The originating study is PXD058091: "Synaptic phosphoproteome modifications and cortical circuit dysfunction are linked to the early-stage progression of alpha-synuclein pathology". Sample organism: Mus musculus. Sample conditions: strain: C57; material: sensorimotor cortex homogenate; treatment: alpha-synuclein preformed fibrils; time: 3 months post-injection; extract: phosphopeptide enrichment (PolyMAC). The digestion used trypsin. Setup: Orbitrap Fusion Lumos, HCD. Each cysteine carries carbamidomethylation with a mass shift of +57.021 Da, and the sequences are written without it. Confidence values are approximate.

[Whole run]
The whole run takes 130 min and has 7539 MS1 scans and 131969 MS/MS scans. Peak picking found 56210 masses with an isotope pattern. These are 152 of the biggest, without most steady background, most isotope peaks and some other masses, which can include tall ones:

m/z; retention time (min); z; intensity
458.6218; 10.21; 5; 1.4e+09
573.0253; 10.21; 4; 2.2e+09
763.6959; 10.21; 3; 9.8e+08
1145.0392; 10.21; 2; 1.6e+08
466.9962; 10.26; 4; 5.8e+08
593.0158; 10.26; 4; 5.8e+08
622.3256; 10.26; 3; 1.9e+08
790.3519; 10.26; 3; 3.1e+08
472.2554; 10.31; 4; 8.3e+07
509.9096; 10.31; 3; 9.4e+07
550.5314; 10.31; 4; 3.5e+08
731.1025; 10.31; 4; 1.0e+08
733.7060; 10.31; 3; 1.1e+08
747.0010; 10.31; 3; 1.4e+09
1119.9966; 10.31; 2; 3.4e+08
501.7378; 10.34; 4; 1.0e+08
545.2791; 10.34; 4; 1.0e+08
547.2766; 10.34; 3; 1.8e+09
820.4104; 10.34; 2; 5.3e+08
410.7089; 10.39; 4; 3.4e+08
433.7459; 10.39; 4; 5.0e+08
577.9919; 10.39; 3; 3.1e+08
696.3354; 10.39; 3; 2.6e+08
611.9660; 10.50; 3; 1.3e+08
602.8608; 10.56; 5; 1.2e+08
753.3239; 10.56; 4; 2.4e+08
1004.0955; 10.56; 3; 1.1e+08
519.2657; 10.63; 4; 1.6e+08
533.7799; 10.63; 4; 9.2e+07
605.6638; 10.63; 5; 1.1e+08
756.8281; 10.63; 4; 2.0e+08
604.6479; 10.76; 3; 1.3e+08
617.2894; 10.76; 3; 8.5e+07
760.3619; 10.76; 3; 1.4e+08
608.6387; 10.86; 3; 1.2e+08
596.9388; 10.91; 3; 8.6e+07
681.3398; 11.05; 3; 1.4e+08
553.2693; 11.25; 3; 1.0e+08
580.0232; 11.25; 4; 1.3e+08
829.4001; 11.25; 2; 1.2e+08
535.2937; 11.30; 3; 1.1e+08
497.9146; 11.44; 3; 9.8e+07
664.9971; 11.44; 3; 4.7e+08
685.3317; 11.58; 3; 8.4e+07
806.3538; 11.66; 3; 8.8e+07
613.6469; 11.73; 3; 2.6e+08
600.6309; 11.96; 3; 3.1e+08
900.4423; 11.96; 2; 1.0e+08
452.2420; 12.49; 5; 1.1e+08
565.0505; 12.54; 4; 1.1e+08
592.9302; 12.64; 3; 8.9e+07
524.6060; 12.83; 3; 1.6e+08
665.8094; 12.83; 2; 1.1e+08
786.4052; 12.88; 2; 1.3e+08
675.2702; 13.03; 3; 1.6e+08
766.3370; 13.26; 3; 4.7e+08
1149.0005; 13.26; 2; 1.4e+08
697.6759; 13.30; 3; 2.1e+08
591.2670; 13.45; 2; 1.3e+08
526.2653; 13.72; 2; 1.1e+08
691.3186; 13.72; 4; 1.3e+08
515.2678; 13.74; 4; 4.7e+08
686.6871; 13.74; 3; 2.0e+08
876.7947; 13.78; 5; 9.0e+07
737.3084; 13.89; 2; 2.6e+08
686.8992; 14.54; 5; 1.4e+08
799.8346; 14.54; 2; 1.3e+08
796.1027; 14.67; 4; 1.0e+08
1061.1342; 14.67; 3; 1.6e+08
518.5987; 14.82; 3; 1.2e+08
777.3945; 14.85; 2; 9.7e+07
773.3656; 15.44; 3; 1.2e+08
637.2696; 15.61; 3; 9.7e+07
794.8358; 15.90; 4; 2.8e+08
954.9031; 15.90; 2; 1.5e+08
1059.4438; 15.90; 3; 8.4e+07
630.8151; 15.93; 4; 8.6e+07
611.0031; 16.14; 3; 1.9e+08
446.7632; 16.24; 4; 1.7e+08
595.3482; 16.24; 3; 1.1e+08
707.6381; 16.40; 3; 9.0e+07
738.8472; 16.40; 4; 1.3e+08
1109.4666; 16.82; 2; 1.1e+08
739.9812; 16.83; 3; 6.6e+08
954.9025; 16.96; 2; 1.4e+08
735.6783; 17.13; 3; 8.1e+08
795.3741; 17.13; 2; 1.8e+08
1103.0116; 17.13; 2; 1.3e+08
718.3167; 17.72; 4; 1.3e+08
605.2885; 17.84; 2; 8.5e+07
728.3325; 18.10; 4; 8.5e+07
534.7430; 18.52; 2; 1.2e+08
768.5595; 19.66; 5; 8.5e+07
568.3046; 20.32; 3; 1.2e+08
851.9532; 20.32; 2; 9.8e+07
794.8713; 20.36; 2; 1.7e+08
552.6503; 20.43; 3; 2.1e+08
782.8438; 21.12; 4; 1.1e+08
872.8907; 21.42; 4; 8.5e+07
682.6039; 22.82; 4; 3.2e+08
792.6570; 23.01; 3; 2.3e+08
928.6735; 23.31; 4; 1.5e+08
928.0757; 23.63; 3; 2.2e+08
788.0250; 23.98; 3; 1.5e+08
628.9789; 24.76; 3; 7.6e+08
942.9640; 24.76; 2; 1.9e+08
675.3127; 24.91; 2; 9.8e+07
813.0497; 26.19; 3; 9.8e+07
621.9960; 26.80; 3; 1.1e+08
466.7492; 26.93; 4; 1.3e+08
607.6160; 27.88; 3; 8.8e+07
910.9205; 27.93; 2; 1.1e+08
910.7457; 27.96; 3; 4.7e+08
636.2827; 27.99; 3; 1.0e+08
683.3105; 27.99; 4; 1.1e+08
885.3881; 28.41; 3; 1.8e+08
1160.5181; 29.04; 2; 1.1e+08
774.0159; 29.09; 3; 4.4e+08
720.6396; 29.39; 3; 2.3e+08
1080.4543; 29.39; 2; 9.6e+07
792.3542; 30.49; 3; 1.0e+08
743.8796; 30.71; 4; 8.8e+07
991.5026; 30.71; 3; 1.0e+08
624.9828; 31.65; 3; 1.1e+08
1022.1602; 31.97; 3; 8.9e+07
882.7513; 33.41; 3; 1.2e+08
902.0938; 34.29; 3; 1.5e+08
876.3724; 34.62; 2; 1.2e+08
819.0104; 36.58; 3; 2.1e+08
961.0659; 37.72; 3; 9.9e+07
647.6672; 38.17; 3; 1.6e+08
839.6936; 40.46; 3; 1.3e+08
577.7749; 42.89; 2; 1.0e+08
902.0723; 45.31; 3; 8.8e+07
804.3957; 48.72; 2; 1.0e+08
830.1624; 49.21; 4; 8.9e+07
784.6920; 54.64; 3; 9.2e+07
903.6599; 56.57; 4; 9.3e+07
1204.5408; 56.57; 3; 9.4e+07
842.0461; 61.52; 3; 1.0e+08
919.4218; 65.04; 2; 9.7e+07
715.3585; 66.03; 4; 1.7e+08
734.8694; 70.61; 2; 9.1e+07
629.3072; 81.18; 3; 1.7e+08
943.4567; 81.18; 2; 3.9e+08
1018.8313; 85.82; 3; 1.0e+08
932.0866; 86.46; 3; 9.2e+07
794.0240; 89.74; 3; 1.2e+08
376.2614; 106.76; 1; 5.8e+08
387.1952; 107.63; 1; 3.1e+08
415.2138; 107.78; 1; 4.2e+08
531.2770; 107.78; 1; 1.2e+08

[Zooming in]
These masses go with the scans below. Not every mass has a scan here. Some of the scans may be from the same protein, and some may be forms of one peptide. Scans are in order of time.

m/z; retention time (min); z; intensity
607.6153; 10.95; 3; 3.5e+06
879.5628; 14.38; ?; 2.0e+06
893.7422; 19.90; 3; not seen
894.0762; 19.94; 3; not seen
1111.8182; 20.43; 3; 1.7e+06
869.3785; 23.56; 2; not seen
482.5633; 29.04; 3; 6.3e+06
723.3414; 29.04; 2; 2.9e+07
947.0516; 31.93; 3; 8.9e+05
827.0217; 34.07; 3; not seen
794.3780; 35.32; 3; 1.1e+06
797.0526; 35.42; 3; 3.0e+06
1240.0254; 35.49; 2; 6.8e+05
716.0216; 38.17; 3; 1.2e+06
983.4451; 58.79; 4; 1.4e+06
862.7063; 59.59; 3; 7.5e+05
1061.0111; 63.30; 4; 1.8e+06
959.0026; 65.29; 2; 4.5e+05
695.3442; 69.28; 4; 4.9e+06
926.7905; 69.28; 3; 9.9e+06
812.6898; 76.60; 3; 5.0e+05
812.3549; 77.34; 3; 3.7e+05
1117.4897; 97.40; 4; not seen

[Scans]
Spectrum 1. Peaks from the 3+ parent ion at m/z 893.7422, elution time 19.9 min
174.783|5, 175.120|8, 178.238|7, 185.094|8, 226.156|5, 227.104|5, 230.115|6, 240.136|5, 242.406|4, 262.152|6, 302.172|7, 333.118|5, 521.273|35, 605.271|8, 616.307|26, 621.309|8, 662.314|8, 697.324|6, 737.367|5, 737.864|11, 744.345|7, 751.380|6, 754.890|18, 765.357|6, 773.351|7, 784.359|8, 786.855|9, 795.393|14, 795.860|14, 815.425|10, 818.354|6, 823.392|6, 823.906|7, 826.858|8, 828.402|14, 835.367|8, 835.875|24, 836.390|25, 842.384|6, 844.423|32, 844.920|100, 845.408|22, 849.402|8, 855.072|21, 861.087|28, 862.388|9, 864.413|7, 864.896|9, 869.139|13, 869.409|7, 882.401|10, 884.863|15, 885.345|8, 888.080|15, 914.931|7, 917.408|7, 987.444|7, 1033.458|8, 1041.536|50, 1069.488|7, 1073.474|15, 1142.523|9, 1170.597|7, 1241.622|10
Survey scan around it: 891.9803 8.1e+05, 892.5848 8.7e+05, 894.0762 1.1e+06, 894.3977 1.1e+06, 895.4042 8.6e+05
Peptide: SPLKESCDSS[+79.9663]PGLAEPEAKPQESR 70%; alternatively SPLKESCDS[+79.9663]SPGLAEPEAKPQESR 15%
Localization is not certain.
Source protein: Transforming acidic coiled-coil-containing protein 1 (Tacc1, Q6Y685)
Assigned peaks, assuming the first: {"y1+": 175.120, "b2+": 185.094, "y2+": 262.152, "y9++": 521.273, "y5+": 616.307, "y11++": 621.309, "y14++": 754.890, "b7-H2O+": 784.359, "precursor-H3PO4+++": 861.087, "precursor-NH3+++": 888.080, "b8+": 917.408, "y9+": 1041.536, "b10-H3PO4+": 1073.474, "y21-H3PO4++": 1142.523, "y10+": 1170.597, "y11+": 1241.622}

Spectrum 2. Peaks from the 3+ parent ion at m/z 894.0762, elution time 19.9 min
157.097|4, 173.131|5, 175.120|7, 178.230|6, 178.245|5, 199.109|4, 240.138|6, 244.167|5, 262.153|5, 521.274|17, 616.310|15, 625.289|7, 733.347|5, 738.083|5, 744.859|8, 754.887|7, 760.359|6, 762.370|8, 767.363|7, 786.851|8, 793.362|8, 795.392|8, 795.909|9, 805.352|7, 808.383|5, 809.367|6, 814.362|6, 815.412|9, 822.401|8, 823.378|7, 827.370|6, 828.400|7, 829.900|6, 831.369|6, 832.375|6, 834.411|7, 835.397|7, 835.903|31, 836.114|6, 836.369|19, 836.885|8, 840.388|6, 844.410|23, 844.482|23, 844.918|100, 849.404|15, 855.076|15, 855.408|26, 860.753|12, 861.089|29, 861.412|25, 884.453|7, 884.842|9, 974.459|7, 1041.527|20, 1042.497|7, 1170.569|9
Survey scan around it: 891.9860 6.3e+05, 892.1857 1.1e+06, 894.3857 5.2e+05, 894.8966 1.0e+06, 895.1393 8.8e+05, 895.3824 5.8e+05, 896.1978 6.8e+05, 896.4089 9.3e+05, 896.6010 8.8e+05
Peptide: S[+79.9663]PLKESCDSSPGLAEPEAKPQESR selected as M+1 65%; alternatively SPLKESCDSS[+79.9663]PGLAEPEAKPQESR selected as M+1 15%; alternatively SPLKES[+79.9663]CDSSPGLAEPEAKPQESR selected as M+1 5%
Localization is not certain.
Source protein: Transforming acidic coiled-coil-containing protein 1 (Tacc1, Q6Y685)
Assigned peaks, assuming the first: {"y1+": 175.120, "y2+": 262.153, "y9++": 521.274, "y5+": 616.310, "y14++": 754.887, "precursor-H3PO4+++": 861.089, "y9+": 1041.527, "y10+": 1170.569}

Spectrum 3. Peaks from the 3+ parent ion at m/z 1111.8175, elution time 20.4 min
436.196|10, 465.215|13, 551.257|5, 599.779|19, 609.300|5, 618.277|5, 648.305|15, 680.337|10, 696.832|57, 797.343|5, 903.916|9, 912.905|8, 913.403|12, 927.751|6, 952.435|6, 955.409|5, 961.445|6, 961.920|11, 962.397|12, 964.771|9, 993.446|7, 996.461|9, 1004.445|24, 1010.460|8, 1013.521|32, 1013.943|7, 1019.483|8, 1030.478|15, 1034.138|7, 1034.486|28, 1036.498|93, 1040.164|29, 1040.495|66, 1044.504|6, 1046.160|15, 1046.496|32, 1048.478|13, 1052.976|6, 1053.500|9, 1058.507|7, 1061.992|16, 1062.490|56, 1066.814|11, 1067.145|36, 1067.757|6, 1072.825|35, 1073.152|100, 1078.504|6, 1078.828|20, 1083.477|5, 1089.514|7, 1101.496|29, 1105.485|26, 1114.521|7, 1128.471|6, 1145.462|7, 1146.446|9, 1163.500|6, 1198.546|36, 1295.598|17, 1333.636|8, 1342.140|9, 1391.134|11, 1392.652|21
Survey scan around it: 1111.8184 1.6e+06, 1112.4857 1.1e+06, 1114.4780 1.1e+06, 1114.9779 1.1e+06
Peptide: QQS[+79.9663]QPTKESS[+79.9663]PPREEAPPPPPPTEDSCAK selected as M+1 65%; alternatively QQS[+79.9663]QPTKES[+79.9663]SPPREEAPPPPPPTEDSCAK selected as M+1 15%
Localization is not certain.
Source protein: DNA-binding protein SATB2 (Satb2, Q8VI24), if the peptide is right
Assigned peaks, assuming the first: {"y4+": 465.215, "y10++": 551.257, "y11++": 599.779, "internal PPREE": 609.300, "y12++": 648.305, "internal PPREEA": 680.337, "y13++": 696.832, "y9+": 1004.445, "y19++": 1036.498, "precursor-H3PO4+++": 1078.828, "y10-H2O+": 1083.477, "y10+": 1101.496, "precursor-H2O+++": 1105.485, "y21-H3PO4++": 1114.521, "y11+": 1198.546, "y12+": 1295.598, "y25-H3PO4++": 1342.140, "y25++": 1391.134, "y13+": 1392.652}

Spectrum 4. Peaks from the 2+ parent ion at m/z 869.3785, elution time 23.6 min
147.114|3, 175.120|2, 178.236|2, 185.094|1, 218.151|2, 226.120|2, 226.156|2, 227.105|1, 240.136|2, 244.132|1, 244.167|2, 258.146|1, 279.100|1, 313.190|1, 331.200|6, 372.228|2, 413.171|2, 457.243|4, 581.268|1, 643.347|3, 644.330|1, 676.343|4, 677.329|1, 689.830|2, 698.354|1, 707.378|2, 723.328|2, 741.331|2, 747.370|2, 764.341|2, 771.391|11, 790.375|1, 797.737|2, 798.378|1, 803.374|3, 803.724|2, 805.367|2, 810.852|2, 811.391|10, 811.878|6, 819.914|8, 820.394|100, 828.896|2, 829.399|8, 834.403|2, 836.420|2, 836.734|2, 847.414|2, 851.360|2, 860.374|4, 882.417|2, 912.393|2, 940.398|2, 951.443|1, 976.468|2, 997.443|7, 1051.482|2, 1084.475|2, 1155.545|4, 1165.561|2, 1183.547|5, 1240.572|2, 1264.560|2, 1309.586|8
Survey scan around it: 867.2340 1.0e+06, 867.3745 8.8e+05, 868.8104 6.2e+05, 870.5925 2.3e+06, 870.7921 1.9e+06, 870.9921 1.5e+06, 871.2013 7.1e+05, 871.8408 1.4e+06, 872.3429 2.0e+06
Peptide: RAETFGGYDSVGS[+79.9663]PSK 90%
Source protein: Rho guanine nucleotide exchange factor 18 (Arhgef18, Q6P9R4)
Assigned peaks: {"y1+": 147.114, "internal PS": 185.094, "internal SVG-H2O": 226.120, "internal SVG": 244.132, "internal YD": 279.100, "y3-H2O+": 313.190, "y3+": 331.200, "y5-H3PO4+": 457.243, "y7-H3PO4+": 643.347, "precursor-H3PO4++": 820.394, "precursor-H2O++": 860.374, "b8+": 882.417, "b9+": 997.443, "b10+": 1084.475, "a11+": 1155.545, "b11+": 1183.547, "b12+": 1240.572, "b13-H3PO4+": 1309.586}

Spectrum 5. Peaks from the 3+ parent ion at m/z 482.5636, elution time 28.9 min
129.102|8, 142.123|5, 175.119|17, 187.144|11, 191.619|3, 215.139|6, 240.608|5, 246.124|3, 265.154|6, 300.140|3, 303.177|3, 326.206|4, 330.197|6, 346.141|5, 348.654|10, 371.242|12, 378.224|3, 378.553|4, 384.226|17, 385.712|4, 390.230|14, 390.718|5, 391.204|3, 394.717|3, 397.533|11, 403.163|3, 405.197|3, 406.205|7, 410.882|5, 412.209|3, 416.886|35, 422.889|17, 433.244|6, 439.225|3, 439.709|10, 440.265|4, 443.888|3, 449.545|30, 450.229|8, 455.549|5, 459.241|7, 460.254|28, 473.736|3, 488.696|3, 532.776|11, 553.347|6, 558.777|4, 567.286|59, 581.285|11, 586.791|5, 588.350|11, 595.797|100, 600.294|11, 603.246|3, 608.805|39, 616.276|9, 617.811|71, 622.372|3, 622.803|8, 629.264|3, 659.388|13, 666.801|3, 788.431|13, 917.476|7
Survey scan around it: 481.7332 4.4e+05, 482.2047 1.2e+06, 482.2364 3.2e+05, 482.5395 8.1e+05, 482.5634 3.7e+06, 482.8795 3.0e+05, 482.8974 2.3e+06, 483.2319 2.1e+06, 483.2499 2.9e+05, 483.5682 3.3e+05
Peptide: ITS[+79.9663]FEEAKGLDR 99%
Source protein: Protein phosphatase 3 catalytic subunit alpha (Ppp3ca, P63328)
Assigned peaks: {"y1+": 175.119, "a2+": 187.144, "b2+": 215.139, "y6++": 330.197, "y7-H2O++": 385.712, "y7++": 394.717, "y8++": 459.241, "y4+": 460.254, "y9++": 532.776, "y10-H3PO4++": 567.286, "y5+": 588.350, "y10++": 616.276, "y11-H3PO4++": 617.811, "y6+": 659.388, "y11++": 666.801, "y7+": 788.431, "y8+": 917.476}

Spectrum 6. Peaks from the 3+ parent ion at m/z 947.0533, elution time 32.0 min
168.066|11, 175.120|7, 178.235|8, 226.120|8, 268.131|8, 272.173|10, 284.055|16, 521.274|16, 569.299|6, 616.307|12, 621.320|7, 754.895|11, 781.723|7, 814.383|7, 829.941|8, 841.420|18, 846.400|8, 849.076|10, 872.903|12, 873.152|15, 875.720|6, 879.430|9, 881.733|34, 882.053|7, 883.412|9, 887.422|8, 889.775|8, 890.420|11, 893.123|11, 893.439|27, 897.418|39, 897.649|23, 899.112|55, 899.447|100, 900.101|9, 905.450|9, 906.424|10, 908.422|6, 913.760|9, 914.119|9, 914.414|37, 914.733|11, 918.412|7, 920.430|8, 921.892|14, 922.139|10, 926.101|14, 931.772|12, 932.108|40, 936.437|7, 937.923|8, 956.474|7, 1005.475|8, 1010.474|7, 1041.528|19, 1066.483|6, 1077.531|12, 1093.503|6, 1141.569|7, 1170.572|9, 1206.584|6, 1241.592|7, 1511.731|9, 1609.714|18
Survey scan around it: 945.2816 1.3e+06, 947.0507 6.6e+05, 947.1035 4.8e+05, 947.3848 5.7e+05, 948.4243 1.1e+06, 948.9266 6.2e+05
Peptide: S[+79.9663]PLKESCDS[+79.9663]S[+79.9663]PGLAEPEAKPQESR 70%; alternatively SPLKES[+79.9663]CDS[+79.9663]S[+79.9663]PGLAEPEAKPQESR 10%
Localization is not certain.
Source protein: Transforming acidic coiled-coil-containing protein 1 (Tacc1, Q6Y685)
Assigned peaks, assuming the first: {"y1+": 175.120, "y9++": 521.274, "y5+": 616.307, "y11++": 621.320, "y14++": 754.895, "y16-H3PO4++": 872.903, "y16++": 921.892, "y9+": 1041.528, "y10+": 1170.572}

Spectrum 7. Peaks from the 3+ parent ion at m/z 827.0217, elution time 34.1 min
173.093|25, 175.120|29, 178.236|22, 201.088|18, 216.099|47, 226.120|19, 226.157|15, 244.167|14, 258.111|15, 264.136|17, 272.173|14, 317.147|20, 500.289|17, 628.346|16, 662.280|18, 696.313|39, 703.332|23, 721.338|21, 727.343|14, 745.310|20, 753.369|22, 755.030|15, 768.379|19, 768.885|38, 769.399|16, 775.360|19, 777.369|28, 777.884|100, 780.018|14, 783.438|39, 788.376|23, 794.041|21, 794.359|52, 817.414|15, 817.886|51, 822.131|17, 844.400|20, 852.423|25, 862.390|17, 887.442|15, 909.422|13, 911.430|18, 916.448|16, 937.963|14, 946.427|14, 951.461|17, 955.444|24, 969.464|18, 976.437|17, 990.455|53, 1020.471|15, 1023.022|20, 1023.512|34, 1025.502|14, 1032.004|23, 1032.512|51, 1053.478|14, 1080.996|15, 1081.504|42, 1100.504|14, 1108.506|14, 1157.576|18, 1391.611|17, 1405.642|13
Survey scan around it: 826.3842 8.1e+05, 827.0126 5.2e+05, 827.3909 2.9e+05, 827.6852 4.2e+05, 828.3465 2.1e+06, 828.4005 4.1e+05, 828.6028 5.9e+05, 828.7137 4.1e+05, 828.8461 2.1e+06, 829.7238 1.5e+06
Peptide: SRSESDLSQPES[+79.9663]DEEGYALSGR 85%
Source protein: HECT-type E3 ubiquitin transferase (Herc1, E9PZP8)
Assigned peaks: {"y1+": 175.120, "b6+": 662.280, "y13-H3PO4++": 696.313, "y13++": 745.310, "b7+": 775.360, "precursor-H3PO4+++": 794.359, "b8-H2O+": 844.400, "y8+": 852.423, "b8+": 862.390, "b9+": 990.455, "y13-H3PO4+": 1391.611}

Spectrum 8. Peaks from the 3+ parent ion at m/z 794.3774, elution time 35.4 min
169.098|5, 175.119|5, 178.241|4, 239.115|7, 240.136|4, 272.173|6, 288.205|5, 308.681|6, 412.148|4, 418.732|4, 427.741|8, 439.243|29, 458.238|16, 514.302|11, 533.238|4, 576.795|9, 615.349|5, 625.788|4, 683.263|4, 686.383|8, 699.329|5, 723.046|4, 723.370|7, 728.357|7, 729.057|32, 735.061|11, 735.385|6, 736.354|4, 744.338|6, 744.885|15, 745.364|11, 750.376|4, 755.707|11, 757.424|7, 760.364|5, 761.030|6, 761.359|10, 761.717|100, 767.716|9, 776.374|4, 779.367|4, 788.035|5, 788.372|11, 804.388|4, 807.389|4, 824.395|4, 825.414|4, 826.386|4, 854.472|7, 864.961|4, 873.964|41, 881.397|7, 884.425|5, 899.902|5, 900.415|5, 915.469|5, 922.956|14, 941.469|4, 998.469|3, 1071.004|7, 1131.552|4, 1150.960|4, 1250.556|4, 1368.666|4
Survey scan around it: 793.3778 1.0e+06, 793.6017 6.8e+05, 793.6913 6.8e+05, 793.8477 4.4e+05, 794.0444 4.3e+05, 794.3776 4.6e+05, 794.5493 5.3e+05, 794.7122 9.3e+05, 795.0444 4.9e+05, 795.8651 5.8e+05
Peptide: RAQT[+79.9663]PPISSLPAS[+79.9663]PSDEVGRR 90%
Source protein: HECT-type E3 ubiquitin transferase (Herc1, E9PZP8)
Assigned peaks: {"internal PA": 169.098, "y1+": 175.119, "y5++": 308.681, "b4-H3PO4+": 439.243, "y8++": 458.238, "y11-H3PO4++": 576.795, "y11++": 625.788, "precursor-H3PO4+++": 761.717, "precursor-H2O+++": 788.372, "y17-H3PO4++": 873.964, "y8+": 915.469, "y17++": 922.956, "b10+": 1131.552, "y11+": 1250.556, "b13-H3PO4+": 1368.666}

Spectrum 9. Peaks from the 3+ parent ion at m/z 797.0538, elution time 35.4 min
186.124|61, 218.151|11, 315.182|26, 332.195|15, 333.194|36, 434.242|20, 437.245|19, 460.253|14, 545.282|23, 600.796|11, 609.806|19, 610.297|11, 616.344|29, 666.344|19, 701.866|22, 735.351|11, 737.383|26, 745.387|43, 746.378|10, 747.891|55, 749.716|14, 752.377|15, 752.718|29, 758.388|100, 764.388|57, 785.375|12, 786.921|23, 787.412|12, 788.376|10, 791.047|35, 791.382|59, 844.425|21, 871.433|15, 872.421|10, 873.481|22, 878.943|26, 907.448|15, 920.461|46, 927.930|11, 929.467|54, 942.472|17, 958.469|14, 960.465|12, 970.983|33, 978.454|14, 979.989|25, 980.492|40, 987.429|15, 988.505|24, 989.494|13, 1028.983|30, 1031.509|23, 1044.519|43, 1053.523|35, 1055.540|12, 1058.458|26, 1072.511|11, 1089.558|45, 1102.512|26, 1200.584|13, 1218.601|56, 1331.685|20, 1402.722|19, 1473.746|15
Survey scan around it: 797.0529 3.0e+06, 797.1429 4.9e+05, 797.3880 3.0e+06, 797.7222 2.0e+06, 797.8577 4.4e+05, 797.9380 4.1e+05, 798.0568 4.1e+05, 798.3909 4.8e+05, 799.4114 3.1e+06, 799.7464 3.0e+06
Peptide: GKFTTS[+79.9663]DVAAIETDKEGVQNAK 99%
Source protein: Hexokinase-1 (Hk1, P17710)
Assigned peaks: {"b2+": 186.124, "y2+": 218.151, "b3-H2O+": 315.182, "y3+": 332.195, "b3+": 333.194, "b4+": 434.242, "y8++": 437.245, "y4+": 460.253, "y10++": 545.282, "y11-H2O++": 600.796, "y11++": 609.806, "y6+": 616.344, "y12++": 666.344, "y13++": 701.866, "y14++": 737.383, "y7+": 745.387, "precursor-H3PO4+++": 764.388, "y15++": 786.921, "precursor-H2O+++": 791.047, "precursor-NH3+++": 791.382, "y16++": 844.425, "y8+": 873.481, "y17-H3PO4++": 878.943, "y17++": 927.930, "y18-H3PO4++": 929.467, "y18++": 978.454, "y19-H3PO4++": 979.989, "b19-H3PO4++": 980.492, "b9+": 987.429, "y9+": 988.505, "y19++": 1028.983, "y20-H3PO4++": 1053.523, "b10+": 1058.458, "y10+": 1089.558, "y20++": 1102.512, "y11-H2O+": 1200.584, "y11+": 1218.601, "y12+": 1331.685, "y13+": 1402.722}

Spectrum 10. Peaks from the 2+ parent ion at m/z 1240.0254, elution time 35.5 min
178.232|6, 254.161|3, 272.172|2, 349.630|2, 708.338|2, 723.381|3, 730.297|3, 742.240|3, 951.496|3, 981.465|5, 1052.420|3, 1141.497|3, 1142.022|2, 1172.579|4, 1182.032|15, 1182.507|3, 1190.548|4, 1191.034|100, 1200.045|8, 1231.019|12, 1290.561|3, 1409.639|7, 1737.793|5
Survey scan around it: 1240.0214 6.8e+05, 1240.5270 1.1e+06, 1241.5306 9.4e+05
Peptide: S[+79.9663]RSESDLSQPESDEEGYALSGR 25%; alternatively SRS[+79.9663]ESDLSQPESDEEGYALSGR 20%; alternatively SRSES[+79.9663]DLSQPESDEEGYALSGR 10%
Localization is not certain.
Source protein: HECT-type E3 ubiquitin transferase (Herc1, E9PZP8), if the peptide is right
Assigned peaks, assuming the first: {"y7+": 723.381, "b6+": 742.240, "y9+": 981.465, "precursor-H3PO4++": 1191.034, "precursor-H2O++": 1231.019, "y16+": 1737.793}

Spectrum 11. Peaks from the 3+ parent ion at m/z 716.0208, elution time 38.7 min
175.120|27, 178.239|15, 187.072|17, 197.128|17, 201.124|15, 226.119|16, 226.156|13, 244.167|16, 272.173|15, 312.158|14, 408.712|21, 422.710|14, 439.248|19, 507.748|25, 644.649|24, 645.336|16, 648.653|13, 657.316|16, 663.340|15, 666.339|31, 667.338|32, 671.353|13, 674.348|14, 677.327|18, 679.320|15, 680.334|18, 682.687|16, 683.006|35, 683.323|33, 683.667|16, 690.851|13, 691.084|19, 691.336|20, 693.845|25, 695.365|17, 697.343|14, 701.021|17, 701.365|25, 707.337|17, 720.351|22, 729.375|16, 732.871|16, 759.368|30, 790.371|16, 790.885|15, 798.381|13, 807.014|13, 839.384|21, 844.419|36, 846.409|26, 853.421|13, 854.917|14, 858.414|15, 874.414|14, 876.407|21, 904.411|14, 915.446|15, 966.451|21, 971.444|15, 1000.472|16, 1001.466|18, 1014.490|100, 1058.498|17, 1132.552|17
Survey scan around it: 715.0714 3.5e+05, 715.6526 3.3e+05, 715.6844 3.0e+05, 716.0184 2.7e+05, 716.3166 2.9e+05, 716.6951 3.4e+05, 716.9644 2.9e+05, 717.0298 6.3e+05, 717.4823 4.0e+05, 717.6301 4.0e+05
Peptide: RAQT[+79.9663]PPISSLPASPSDEVGR selected as M+1 65%
Source protein: HECT-type E3 ubiquitin transferase (Herc1, E9PZP8), if the peptide is right
Assigned peaks: {"y1+": 175.120, "b7++": 422.710, "b4-H3PO4+": 439.248, "y10++": 507.748, "b13++": 693.845, "y7+": 759.368, "b7+": 844.419, "y8+": 846.409, "b9-H2O+": 1000.472, "b9-NH3+": 1001.466, "y10+": 1014.490}

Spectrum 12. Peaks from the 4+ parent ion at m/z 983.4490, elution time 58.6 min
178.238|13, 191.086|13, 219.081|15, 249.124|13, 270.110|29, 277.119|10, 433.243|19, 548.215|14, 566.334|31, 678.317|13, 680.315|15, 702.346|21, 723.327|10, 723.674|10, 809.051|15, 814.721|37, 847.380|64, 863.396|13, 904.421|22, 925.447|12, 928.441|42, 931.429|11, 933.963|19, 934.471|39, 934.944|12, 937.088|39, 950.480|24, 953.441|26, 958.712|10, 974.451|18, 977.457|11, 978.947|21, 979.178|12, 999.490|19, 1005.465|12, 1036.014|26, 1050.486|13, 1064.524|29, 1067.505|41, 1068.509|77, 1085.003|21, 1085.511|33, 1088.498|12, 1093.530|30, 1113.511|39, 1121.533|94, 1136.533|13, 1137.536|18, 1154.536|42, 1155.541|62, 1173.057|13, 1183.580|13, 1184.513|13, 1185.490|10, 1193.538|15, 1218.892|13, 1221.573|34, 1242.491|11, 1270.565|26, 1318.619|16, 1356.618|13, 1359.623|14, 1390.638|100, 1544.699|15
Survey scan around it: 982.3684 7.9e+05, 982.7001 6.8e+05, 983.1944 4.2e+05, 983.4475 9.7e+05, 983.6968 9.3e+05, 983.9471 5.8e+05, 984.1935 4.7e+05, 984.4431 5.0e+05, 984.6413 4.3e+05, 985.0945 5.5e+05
Peptide: FEDYLREPAPGDPGCGPEELRPPSPAS[+79.9663]PEGPDTGQK selected as M+1 50%; alternatively FEDYLREPAPGDPGCGPEELRPPS[+79.9663]PASPEGPDTGQK selected as M+1 40%
Localization is not certain.
Source protein: Oxidation resistance protein 1 (Oxr1, E9Q0A7)
Assigned peaks, assuming the first: {"a2+": 249.124, "internal PGD": 270.110, "b2+": 277.119, "y4+": 433.243, "y7+": 702.346, "y20+++": 723.674, "y24+++": 847.380, "a7+": 925.447, "y9+": 928.441, "y27+++": 937.088, "b7+": 953.441, "precursor-NH3++++": 978.947, "y20-H3PO4++": 1036.014, "b8+": 1050.486, "y21-H3PO4++": 1064.524, "y11-H3PO4+": 1068.509, "y20++": 1085.003, "y20++ isotope": 1085.511, "a9+": 1093.530, "y21++": 1113.511, "b9+": 1121.533, "y23-H3PO4++": 1173.057, "y22-H2O++": 1184.513, "b21++": 1193.538, "y24-H3PO4++": 1221.573, "y24++": 1270.565, "b12+": 1390.638, "b14+": 1544.699}

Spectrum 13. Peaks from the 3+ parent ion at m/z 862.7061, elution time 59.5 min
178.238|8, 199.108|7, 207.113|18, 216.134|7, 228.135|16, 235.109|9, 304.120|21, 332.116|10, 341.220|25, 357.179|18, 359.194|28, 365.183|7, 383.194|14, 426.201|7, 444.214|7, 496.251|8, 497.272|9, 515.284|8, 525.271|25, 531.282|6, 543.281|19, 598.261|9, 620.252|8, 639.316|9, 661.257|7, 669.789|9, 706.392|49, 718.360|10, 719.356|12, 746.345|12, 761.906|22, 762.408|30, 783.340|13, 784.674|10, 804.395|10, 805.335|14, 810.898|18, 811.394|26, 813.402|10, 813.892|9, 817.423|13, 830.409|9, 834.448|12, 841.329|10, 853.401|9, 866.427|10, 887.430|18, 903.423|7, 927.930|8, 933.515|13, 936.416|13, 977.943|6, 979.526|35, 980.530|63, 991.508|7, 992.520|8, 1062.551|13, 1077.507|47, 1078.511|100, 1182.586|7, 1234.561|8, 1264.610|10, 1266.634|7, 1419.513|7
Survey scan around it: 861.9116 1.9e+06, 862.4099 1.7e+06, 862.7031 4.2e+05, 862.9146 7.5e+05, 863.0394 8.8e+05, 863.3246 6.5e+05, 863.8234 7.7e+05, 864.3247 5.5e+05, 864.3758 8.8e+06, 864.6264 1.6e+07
Peptide: YAPTTT[+79.9663]PS[+79.9663]PEDGFEVQPLHPDK 85%; alternatively YAPT[+79.9663]TTPS[+79.9663]PEDGFEVQPLHPDK 5%
Localization is not certain.
Source protein: Sodium- and chloride-dependent glycine transporter 1 (Slc6a9, P28571)
Assigned peaks, assuming the first: {"a2+": 207.113, "b2+": 235.109, "internal EVQ": 357.179, "y3+": 359.194, "y4+": 496.251, "y6+": 706.392, "y14++": 804.395, "y7-NH3+": 817.423, "y7+": 834.448, "y16-H3PO4++": 887.430, "y8+": 933.515, "y16++": 936.416, "y17-H3PO4++": 977.943, "y9+": 1062.551, "y11+": 1266.634}

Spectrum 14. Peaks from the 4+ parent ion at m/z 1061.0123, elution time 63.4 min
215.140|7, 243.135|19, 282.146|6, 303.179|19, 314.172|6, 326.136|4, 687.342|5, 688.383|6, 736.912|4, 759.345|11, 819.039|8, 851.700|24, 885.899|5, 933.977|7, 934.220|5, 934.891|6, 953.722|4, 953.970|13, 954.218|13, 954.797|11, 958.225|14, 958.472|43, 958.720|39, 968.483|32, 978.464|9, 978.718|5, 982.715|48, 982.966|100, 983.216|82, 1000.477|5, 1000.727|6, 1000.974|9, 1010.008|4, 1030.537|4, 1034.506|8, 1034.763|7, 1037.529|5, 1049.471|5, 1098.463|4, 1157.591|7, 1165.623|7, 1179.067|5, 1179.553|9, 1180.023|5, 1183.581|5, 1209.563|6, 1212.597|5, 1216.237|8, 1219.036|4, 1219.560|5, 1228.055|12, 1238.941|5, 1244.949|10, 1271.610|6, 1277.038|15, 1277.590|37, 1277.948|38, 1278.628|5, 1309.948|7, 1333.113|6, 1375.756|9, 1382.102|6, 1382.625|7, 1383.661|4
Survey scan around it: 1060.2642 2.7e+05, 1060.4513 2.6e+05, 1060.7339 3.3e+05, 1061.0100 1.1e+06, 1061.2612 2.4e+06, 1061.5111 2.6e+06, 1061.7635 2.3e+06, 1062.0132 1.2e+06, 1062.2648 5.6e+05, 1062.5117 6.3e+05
Peptide: LEAPPSPSLGSGLGSKPLPPYPTEPSS[+79.9663]PERS[+79.9663]PPSPATDQR 60%; alternatively LEAPPSPSLGSGLGSKPLPPYPTEPS[+79.9663]SPERS[+79.9663]PPSPATDQR 25%
Localization is not certain.
Source protein: Capping protein, Arp2/3 and myosin-I linker protein 2 (Carmil2, Q3V3V9)
Assigned peaks, assuming the first: {"a2+": 215.140, "b2+": 243.135, "internal PPS": 282.146, "y2+": 303.179, "b3+": 314.172, "y6+": 687.342, "y13++": 759.345, "y22+++": 851.700, "y16-H3PO4++": 885.899, "y16++": 934.891, "y9+": 968.483, "y37++++": 982.715, "y37++++ isotope": 982.966, "y37++++ 2nd isotope": 983.216, "y38++++": 1000.477, "y38++++ isotope": 1000.727, "y38++++ 2nd isotope": 1000.974, "y19-H3PO4++": 1049.471, "y19++": 1098.463, "y34+++": 1216.237, "y22-H3PO4++": 1228.055, "y22++": 1277.038, "y36+++": 1277.590, "y37+++": 1309.948, "y24-H3PO4++": 1333.113, "y24++": 1382.102}

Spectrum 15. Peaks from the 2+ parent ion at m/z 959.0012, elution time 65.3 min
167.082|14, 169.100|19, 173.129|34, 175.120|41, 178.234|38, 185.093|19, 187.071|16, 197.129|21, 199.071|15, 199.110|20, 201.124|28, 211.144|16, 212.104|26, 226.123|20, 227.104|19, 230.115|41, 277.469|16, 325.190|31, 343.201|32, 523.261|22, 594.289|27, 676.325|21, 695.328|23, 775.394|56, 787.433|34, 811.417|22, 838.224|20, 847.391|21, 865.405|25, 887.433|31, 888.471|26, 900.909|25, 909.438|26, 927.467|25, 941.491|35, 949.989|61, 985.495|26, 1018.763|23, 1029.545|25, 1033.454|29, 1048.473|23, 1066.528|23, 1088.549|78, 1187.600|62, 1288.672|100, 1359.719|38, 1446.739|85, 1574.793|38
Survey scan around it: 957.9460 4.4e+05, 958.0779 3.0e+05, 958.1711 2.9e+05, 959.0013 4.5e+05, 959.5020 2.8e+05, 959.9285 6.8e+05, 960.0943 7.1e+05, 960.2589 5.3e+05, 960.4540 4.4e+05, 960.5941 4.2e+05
Peptide: QTLQSATVEAIEADEAIK 99%
Source protein: Protein phosphatase 3 catalytic subunit alpha (Ppp3ca, P63328)
Assigned peaks: {"internal TV-CO": 173.129, "internal AD": 187.071, "internal TV": 201.124, "b2-H2O+": 212.104, "b2+": 230.115, "b3-H2O+": 325.190, "b3+": 343.201, "y7+": 775.394, "y8+": 888.471, "y9-H2O+": 941.491, "precursor-H2O++": 949.989, "y10+": 1088.549, "y11+": 1187.600, "y12+": 1288.672, "y13+": 1359.719, "y14+": 1446.739, "y15+": 1574.793}

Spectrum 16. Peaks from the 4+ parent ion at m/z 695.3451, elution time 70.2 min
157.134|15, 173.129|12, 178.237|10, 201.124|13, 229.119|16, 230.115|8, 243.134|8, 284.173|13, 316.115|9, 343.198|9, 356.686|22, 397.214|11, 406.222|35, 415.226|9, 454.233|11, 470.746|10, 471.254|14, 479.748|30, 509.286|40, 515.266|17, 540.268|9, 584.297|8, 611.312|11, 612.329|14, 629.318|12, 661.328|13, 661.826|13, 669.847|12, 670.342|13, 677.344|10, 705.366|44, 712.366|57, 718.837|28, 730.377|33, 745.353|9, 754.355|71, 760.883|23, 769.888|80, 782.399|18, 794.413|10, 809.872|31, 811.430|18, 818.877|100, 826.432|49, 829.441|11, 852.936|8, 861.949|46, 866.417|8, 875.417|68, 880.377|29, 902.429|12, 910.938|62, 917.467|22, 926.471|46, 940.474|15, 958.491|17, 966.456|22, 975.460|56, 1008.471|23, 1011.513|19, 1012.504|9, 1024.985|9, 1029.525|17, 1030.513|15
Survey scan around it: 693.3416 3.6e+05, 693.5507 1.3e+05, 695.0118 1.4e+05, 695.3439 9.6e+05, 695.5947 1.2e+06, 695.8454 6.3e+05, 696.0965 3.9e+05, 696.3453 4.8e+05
Peptide: QTLQSATVEAIEADEAIKGFS[+79.9663]PQHK 99%
Source protein: Protein phosphatase 3 catalytic subunit alpha (Ppp3ca, P63328)
Assigned peaks: {"internal TV-CO": 173.129, "internal TV": 201.124, "internal VE": 229.119, "b2+": 230.115, "internal IE": 243.134, "y2+": 284.173, "internal EAD": 316.115, "b3+": 343.198, "b4-NH3+": 454.233, "b4+": 471.254, "y4+": 509.286, "b6-H2O+": 611.312, "y11-H3PO4++": 612.329, "y11++": 661.328, "y11++ isotope": 661.826, "y12-H3PO4++": 669.847, "y13-H3PO4++": 705.366, "b7-H2O+": 712.366, "y12++": 718.837, "b7+": 730.377, "y13-H2O++": 745.353, "y13++": 754.355, "y14-H3PO4++": 769.888, "y7-H3PO4+": 782.399, "y14-H2O++": 809.872, "b8-H2O+": 811.430, "y14++": 818.877, "y15-H3PO4++": 826.432, "b8+": 829.441, "y16-H3PO4++": 861.949, "y15-H2O++": 866.417, "y15++": 875.417, "y7+": 880.377, "y16-NH3++": 902.429, "y16++": 910.938, "y17-H3PO4++": 926.471, "b9-H2O+": 940.474, "b9+": 958.491, "y17-H2O++": 966.456, "y17++": 975.460, "y8+": 1008.471, "b10-H2O+": 1011.513, "b10-NH3+": 1012.504, "y18++": 1024.985, "b10+": 1029.525}

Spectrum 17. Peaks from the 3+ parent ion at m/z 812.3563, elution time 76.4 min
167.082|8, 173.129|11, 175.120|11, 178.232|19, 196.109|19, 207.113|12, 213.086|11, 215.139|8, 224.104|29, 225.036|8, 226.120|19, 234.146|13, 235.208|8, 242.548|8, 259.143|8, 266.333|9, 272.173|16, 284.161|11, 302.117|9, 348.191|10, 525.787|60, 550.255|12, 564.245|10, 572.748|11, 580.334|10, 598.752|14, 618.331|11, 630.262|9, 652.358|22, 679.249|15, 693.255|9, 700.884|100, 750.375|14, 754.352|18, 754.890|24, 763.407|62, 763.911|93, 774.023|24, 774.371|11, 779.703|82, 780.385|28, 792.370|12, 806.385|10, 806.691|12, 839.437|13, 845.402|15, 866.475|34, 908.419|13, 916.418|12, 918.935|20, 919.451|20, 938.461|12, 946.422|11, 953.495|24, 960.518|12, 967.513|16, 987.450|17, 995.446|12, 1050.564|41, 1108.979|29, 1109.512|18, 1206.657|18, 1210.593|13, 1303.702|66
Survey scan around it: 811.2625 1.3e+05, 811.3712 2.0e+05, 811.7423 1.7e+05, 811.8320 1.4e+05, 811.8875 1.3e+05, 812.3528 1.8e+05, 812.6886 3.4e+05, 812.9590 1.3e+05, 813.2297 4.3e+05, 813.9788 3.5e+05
Peptide: FSEHFS[+79.9663]IHCCPPFTFLNSK 98%
Source protein: Myelin-associated oligodendrocyte basic protein (Mobp, Q9D2P8)
Assigned peaks: {"a2+": 207.113, "y2+": 234.146, "y3+": 348.191, "y9++": 525.787, "b9-H3PO4++": 564.245, "b5-H2O+": 630.262, "b10++": 693.255, "y12++": 754.352, "precursor-H3PO4+++": 779.703, "precursor-NH3+++": 806.691, "y7-NH3+": 839.437, "y14-H3PO4++": 845.402, "y15-H3PO4++": 918.935, "y8+": 953.495, "y16-H3PO4++": 987.450, "b16-H3PO4++": 995.446, "y9+": 1050.564, "y10+": 1210.593}

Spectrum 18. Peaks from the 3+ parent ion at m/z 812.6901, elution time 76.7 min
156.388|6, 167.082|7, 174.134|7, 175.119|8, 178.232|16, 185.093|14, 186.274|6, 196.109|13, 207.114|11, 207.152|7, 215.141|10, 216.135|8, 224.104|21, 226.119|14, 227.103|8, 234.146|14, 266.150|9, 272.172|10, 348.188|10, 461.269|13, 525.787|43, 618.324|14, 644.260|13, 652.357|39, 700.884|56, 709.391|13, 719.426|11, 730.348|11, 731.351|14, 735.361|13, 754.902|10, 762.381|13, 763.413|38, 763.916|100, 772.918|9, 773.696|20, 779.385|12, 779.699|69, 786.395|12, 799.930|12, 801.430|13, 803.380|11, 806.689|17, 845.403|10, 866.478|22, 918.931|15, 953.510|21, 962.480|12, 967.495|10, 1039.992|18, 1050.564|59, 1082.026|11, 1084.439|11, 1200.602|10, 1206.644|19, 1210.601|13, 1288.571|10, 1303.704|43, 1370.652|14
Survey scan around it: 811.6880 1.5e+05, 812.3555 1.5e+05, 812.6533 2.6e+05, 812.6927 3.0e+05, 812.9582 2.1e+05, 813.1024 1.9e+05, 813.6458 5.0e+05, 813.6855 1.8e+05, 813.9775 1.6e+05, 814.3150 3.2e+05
Peptide: FSEHFS[+79.9663]IHCCPPFTFLNSK selected as M+1 95%
Source protein: Myelin-associated oligodendrocyte basic protein (Mobp, Q9D2P8)
Assigned peaks: {"a2+": 207.114, "y2-H2O+": 216.135, "y2+": 234.146, "y3+": 348.188, "y4+": 461.269, "y9++": 525.787, "b10-H3PO4++": 644.260, "y6+": 709.391, "precursor-H3PO4+++": 779.699, "precursor-NH3+++": 806.689, "y14-H3PO4++": 845.403, "y15-H3PO4++": 918.931, "y8+": 953.510, "y9+": 1050.564, "y10+": 1210.601}

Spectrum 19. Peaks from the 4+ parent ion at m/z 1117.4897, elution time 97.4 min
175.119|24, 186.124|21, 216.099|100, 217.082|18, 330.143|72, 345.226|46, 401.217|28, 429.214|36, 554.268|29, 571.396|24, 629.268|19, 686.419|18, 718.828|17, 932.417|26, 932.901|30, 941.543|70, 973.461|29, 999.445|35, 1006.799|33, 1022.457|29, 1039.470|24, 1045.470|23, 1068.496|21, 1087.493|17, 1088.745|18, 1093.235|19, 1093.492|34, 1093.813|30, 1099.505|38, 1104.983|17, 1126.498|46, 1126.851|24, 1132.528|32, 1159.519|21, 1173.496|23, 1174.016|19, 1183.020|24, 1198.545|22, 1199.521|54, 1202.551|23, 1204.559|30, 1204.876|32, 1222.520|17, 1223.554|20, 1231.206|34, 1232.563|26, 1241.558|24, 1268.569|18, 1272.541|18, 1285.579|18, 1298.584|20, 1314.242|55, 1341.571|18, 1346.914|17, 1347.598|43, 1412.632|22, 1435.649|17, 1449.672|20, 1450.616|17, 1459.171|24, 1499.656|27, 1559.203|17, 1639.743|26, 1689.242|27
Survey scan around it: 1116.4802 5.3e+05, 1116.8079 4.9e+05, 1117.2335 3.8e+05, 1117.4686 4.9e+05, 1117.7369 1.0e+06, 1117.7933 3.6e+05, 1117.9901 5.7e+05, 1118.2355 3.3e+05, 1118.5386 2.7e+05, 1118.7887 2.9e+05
Peptide: SQNVSMESEVYDTPENIVHGS[+79.9663]GSQLFDHVAECLGDFMEK selected as M+1 30%; alternatively SQNVSMESEVYDTPENIVHGSGS[+79.9663]QLFDHVAECLGDFMEK selected as M+1 30%; alternatively SQNVSMESEVY[+79.9663]DTPENIVHGSGSQLFDHVAECLGDFMEK selected as M+1 10%; alternatively SQNVSMESEVYDTPENIVHGS[+79.9663]GSQ[+0.9840]LFDHVAECLGDFMEK 5%
Source protein: Hexokinase-1 (Hk1, P17710), if the peptide is right
Assigned peaks, assuming the first: {"b2+": 216.099, "b3+": 330.143, "a4+": 401.217, "b4+": 429.214, "y4+": 554.268, "b6-H2O+": 629.268, "y8+": 999.445, "y20-H3PO4++": 1104.983, "y10+": 1199.521, "y21++": 1222.520, "y11+": 1298.584, "y12+": 1435.649, "y26-H3PO4++": 1449.672}

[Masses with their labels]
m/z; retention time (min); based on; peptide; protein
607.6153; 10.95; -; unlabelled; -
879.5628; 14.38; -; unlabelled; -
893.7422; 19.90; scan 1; SPLKESCDSS[+79.9663]PGLAEPEAKPQESR (site uncertain); Tacc1
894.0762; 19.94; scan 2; S[+79.9663]PLKESCDSSPGLAEPEAKPQESR selected as M+1 (site uncertain); Tacc1
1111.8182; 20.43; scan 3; QQS[+79.9663]QPTKESS[+79.9663]PPREEAPPPPPPTEDSCAK selected as M+1 (uncertain); Satb2, if the peptide is right
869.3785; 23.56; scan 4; RAETFGGYDSVGS[+79.9663]PSK; Arhgef18
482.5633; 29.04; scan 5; ITS[+79.9663]FEEAKGLDR; Ppp3ca
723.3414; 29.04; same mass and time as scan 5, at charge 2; ITS[+79.9663]FEEAKGLDR; Ppp3ca
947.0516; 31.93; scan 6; S[+79.9663]PLKESCDS[+79.9663]S[+79.9663]PGLAEPEAKPQESR (site uncertain); Tacc1
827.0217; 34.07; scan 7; SRSESDLSQPES[+79.9663]DEEGYALSGR; Herc1
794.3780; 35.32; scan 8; RAQT[+79.9663]PPISSLPAS[+79.9663]PSDEVGRR; Herc1
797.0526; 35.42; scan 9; GKFTTS[+79.9663]DVAAIETDKEGVQNAK; Hk1
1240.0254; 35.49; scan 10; S[+79.9663]RSESDLSQPESDEEGYALSGR (only a guess); Herc1, if the peptide is right
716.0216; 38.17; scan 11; RAQT[+79.9663]PPISSLPASPSDEVGR selected as M+1 (uncertain); Herc1, if the peptide is right
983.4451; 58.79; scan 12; FEDYLREPAPGDPGCGPEELRPPSPAS[+79.9663]PEGPDTGQK selected as M+1 (site uncertain); Oxr1
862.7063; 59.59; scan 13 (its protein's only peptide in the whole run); YAPTTT[+79.9663]PS[+79.9663]PEDGFEVQPLHPDK (site uncertain); Slc6a9 (rests on one peptide)
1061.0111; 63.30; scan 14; LEAPPSPSLGSGLGSKPLPPYPTEPSS[+79.9663]PERS[+79.9663]PPSPATDQR (site uncertain); Carmil2
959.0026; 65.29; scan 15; QTLQSATVEAIEADEAIK; Ppp3ca
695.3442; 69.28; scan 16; QTLQSATVEAIEADEAIKGFS[+79.9663]PQHK; Ppp3ca
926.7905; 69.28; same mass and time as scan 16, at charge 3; QTLQSATVEAIEADEAIKGFS[+79.9663]PQHK; Ppp3ca
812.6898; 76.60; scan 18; FSEHFS[+79.9663]IHCCPPFTFLNSK selected as M+1; Mobp
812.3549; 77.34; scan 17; FSEHFS[+79.9663]IHCCPPFTFLNSK; Mobp
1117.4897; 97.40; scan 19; SQNVSMESEVYDTPENIVHGS[+79.9663]GSQLFDHVAECLGDFMEK selected as M+1 (only a guess); Hk1, if the peptide is right

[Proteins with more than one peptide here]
- Scans 5, 15 and 16: 3 peptides of Protein phosphatase 3 catalytic subunit alpha (Ppp3ca, P63328). These scans cover residues 442-478 of its 521 residues.
- Scans 7 and 8: 2 peptides of HECT-type E3 ubiquitin transferase (Herc1, E9PZP8). These scans cover residues 1510-1531 and 2696-2716 of its 4859 residues. Scans 10 and 11 may belong here too.